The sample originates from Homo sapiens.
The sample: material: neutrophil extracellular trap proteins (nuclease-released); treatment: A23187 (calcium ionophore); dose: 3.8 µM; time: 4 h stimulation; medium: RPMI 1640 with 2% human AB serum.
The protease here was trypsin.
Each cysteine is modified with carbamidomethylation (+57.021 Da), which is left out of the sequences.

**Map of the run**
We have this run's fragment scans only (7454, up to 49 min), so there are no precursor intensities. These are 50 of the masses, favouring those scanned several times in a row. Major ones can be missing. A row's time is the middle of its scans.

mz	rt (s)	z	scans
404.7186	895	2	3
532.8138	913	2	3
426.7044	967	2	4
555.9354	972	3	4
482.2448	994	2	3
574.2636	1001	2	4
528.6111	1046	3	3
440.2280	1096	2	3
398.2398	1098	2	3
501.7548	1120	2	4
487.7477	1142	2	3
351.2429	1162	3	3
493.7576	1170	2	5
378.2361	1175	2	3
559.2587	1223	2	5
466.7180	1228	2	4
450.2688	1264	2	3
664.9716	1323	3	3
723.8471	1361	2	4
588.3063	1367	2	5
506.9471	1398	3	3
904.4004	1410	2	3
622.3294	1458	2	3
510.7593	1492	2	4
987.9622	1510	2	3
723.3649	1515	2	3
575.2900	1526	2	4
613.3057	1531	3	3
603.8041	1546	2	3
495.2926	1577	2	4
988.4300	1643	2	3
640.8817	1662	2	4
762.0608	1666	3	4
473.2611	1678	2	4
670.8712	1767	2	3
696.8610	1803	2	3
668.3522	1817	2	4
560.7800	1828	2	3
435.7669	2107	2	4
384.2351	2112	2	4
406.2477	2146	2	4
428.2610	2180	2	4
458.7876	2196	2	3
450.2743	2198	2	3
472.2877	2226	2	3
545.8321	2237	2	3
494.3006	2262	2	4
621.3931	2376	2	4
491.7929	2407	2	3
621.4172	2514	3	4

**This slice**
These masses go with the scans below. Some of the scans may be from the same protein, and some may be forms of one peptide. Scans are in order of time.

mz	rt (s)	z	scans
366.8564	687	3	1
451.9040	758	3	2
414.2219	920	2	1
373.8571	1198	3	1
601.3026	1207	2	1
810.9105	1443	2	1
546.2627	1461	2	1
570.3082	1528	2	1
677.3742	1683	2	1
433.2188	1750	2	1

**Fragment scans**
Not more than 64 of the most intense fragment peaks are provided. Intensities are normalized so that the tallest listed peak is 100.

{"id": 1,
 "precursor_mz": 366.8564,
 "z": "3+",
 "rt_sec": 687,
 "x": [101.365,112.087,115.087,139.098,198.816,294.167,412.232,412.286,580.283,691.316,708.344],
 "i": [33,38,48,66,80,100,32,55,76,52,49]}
Ions assigned:
ion	m/z
imm R-NH3	112.087
b(2)	294.167
y(4)	580.283
y(5)-NH3	691.316
y(5)	708.344
Best match: RHPQYNQR
Certainty: 0.90
From: Cathepsin G (CTSG, P08311)

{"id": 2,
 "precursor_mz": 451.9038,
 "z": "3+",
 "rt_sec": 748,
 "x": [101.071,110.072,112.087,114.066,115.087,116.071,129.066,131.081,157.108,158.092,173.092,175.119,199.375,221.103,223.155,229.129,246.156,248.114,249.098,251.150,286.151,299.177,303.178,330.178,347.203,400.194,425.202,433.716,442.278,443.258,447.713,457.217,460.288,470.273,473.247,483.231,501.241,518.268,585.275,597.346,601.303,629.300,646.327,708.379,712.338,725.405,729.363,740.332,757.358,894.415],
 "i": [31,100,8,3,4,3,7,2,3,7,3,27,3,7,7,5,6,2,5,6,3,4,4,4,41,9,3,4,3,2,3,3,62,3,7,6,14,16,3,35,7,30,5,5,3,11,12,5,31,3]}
Ions assigned:
ion	m/z
imm Q	101.071
imm H	110.072
imm R-NH3	112.087
y(1)-H2O	157.108
y(1)-NH3	158.092
int. TA	173.092
y(1)	175.119
int. HI-CO	223.155
y(2)-NH3	229.129
y(2)	246.156
int. HI	251.150
b(2)	286.151
y(5)++	299.177
y(3)-NH3	330.178
y(3)	347.203
b(3)	400.194
y(4)-H2O	442.278
y(4)-NH3	443.258
b(7)++	447.713
y(4)	460.288
a(4)	473.247
b(4)-H2O	483.231
b(4)	501.241
y(5)	597.346
a(5)	601.303
b(5)	629.300
y(6)-NH3	708.379
y(6)	725.405
a(6)	729.363
b(6)-NH3	740.332
b(6)	757.358
b(7)	894.415
Best match: RENTQQHITAR
Certainty: 0.99
From: Cathepsin G (CTSG, P08311)

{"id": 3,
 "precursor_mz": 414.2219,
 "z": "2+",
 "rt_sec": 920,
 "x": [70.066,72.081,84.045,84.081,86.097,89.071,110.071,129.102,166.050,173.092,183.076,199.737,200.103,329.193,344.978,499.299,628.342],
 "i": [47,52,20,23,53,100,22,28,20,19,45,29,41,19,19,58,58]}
Ions assigned:
ion	m/z
imm P	70.066
imm E-H2O	84.045
imm L/I	86.097
y(2)	173.092
b(2)-NH3	183.076
b(2)	200.103
y(3)	329.193
y(5)	499.299
y(6)	628.342
Best match: AQEGLRPG
Certainty: 0.99
From: Cathepsin G (CTSG, P08311)

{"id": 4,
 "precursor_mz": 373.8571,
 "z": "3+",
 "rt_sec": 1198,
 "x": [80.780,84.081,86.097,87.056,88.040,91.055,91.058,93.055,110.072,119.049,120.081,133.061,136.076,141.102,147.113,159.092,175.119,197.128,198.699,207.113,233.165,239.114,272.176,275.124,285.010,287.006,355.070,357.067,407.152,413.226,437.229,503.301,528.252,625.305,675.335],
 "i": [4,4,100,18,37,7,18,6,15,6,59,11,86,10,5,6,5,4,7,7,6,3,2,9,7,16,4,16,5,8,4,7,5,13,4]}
Ions assigned:
ion	m/z
imm L/I	86.097
imm D	88.040
imm H	110.072
imm F	120.081
imm Y	136.076
y(1)	175.119
a(2)	233.165
int. TH	239.114
y(3)	413.226
y(4)	528.252
y(5)	625.305
Best match: LFAYPDTHR
Certainty: 0.60
Competing matches: none of these (0.40)
From: Catalase (CAT, P04040), if the peptide is right

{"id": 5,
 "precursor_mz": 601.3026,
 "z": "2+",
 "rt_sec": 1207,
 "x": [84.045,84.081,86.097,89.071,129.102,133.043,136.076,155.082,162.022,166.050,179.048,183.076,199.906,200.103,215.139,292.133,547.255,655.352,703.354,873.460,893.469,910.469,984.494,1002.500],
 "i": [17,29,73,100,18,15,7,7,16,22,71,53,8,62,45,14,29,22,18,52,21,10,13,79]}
Against scan 3, the neutral mass is about 374.16 Da heavier. The peaks in common include that scan's b(2). Shifted by that mass: that scan's y(2) to 547.255 (y(5) here), y(3) to 703.354 (y(6) here), y(5) to 873.460 (y(8) here), y(6) to 1002.500 (y(9) here).
Ions assigned:
ion	m/z
imm E-H2O	84.045
imm L/I	86.097
imm C(cam)	133.043
int. PG	155.082
y(1)	179.048
b(2)-NH3	183.076
b(2)	200.103
int. TL	215.139
y(2)	292.133
y(5)	547.255
b(6)	655.352
y(6)	703.354
y(8)	873.460
b(9)	910.469
y(9)-H2O	984.494
y(9)	1002.500
Best match: AQEGLRPGTLC
Certainty: 0.99
From: Cathepsin G (CTSG, P08311)

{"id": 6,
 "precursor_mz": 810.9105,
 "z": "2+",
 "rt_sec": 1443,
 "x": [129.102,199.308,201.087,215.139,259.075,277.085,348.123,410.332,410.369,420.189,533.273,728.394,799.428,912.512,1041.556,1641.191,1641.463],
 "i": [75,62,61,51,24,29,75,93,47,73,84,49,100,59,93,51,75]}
Ions assigned:
ion	m/z
y(2)-H2O	215.139
int. EM[Oxidation]A	348.123
b(6)	728.394
b(7)	799.428
b(8)	912.512
b(9)	1041.556
Best match: KTQEQLALEM[Oxidation]AELT
Certainty: 0.90
From: Moesin (MSN, P26038)

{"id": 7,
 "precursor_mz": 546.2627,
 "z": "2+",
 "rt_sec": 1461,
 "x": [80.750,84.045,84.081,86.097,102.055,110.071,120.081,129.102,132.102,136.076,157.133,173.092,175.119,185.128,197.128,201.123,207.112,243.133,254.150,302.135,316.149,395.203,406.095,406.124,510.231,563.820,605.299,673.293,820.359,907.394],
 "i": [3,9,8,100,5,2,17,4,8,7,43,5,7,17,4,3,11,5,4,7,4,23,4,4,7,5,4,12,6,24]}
Ions assigned:
ion	m/z
imm L/I	86.097
imm F	120.081
imm Y	136.076
a(2)	157.133
y(1)	175.119
b(2)	185.128
int. LS	201.123
b(3)-H2O	254.150
y(3)	395.203
y(4)	510.231
y(5)	673.293
y(6)	820.359
y(7)	907.394
Best match: ALSFYDGYR
Certainty: 0.99
From: 6-phosphogluconate dehydrogenase, decarboxylating (PGD, P52209)

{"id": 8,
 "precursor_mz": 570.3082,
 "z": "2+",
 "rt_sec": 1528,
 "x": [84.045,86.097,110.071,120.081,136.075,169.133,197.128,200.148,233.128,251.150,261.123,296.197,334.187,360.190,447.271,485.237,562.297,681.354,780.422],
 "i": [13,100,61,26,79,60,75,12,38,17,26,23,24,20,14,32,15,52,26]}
Ions assigned:
ion	m/z
imm L/I	86.097
imm H	110.071
imm Y	136.075
int. PV-CO	169.133
int. PV	197.128
a(2)	233.128
int. HL	251.150
b(2)	261.123
int. PVV	296.197
int. PVH	334.187
b(3)	360.190
int. PVHL	447.271
y(4)	485.237
int. PVHLD	562.297
y(6)	681.354
y(7)	780.422
Best match: YPVVPVHLDT
Certainty: 0.85
Competing matches: none of these (0.15)
From: Eosinophil cationic protein (RNASE3, P12724)

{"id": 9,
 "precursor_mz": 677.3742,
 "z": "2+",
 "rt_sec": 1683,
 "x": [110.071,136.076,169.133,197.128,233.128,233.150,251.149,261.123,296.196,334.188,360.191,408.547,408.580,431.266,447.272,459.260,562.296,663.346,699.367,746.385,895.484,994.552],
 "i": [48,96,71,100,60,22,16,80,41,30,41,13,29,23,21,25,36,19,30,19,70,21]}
Against scan 8, this peptide measures about 214.13 Da heavier. Shared peaks include scan 8's b(2) and b(3). Shifted by that mass: scan 8's y(4) to 699.367 (y(6) here), y(6) to 895.484 (y(8) here), y(7) to 994.552 (y(9) here).
Ions assigned:
ion	m/z
imm H	110.071
imm Y	136.076
int. PV-CO	169.133
int. PV	197.128
a(2)	233.128
y(2)	233.150
int. HL	251.149
b(2)	261.123
int. PVV	296.196
int. PVH	334.188
b(3)	360.191
a(4)	431.266
int. PVHL	447.272
b(4)	459.260
int. PVHLD	562.296
int. PVHLDT	663.346
y(6)	699.367
y(8)	895.484
y(9)	994.552
Best match: YPVVPVHLDTTI
Certainty: 0.90
From: Eosinophil cationic protein (RNASE3, P12724)

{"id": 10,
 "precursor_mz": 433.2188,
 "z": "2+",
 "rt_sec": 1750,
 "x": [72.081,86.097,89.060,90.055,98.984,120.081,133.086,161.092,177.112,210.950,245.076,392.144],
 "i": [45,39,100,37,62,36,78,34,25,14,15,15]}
Ions assigned:
ion	m/z
imm V	72.081
imm L/I	86.097
y(1)	90.055
imm F	120.081
y(2)	161.092
b(2)	245.076
b(3)	392.144
Best match: EDFVLTAA
Certainty: 0.98
From: Cathepsin G (CTSG, P08311)

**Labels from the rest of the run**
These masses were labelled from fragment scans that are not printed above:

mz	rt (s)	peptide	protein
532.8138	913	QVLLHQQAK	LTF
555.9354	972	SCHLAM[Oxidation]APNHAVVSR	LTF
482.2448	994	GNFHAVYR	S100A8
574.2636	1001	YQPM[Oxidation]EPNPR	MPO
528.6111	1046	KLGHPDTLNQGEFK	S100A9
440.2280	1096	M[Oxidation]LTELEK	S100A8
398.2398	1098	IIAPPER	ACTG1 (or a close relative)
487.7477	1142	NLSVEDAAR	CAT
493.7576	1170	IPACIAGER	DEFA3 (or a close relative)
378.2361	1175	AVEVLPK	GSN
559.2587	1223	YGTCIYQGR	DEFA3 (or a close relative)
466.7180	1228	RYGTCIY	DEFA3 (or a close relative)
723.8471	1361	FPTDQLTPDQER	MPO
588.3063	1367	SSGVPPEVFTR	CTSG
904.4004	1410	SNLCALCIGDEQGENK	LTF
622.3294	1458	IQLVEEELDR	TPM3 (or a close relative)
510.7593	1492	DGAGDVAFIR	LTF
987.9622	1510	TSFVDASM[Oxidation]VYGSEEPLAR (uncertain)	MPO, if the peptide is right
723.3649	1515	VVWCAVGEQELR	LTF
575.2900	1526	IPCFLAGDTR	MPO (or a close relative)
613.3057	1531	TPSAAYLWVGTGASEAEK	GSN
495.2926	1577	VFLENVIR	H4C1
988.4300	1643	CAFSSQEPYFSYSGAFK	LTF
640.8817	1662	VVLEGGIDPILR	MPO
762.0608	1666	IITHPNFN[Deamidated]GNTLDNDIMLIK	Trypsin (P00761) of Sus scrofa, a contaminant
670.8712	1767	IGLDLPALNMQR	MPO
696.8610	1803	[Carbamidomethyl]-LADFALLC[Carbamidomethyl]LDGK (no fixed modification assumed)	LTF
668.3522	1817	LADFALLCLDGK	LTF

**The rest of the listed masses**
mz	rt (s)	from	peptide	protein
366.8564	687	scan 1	RHPQYNQR	CTSG
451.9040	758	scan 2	RENTQQHITAR	CTSG
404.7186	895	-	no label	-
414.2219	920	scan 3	AQEGLRPG	CTSG
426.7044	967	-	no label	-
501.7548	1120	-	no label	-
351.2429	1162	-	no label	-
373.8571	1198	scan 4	LFAYPDTHR (uncertain)	CAT, if the peptide is right
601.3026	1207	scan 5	AQEGLRPGTLC	CTSG
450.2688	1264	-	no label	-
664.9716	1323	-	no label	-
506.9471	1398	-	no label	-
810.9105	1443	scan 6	KTQEQLALEM[Oxidation]AELT	MSN
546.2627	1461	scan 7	ALSFYDGYR	PGD
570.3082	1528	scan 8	YPVVPVHLDT	RNASE3
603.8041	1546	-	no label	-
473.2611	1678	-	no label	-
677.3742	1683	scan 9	YPVVPVHLDTTI	RNASE3
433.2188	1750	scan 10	EDFVLTAA	CTSG
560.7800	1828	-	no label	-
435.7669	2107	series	likely a PEG-type polymer or detergent, in a series with steps of C2H4O	-
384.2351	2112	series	likely a PEG-type polymer or detergent, in a series with steps of C2H4O	-
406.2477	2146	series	likely a PEG-type polymer or detergent, in a series with steps of C2H4O	-
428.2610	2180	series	likely a PEG-type polymer or detergent, in a series with steps of C2H4O	-
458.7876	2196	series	likely a PEG-type polymer or detergent, in a series with steps of C2H4O	-
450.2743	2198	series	likely a PEG-type polymer or detergent, in a series with steps of C2H4O	-
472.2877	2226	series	likely a PEG-type polymer or detergent, in a series with steps of C2H4O	-
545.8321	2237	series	likely a PEG-type polymer or detergent, in a series with steps of C2H4O	-
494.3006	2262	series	likely a PEG-type polymer or detergent, in a series with steps of C2H4O	-
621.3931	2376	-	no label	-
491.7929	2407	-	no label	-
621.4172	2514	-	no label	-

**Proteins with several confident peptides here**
- Scans 1, 2, 3, 5 and 10: 5 peptides of Cathepsin G (CTSG, P08311). These scans cover residues 56-63, 82-92, 96-103 and 132-142 of its 255 residues.
- Scans 8 and 9: 2 peptides of Eosinophil cationic protein (RNASE3, P12724). These scans cover residues 149-160 of its 160 residues.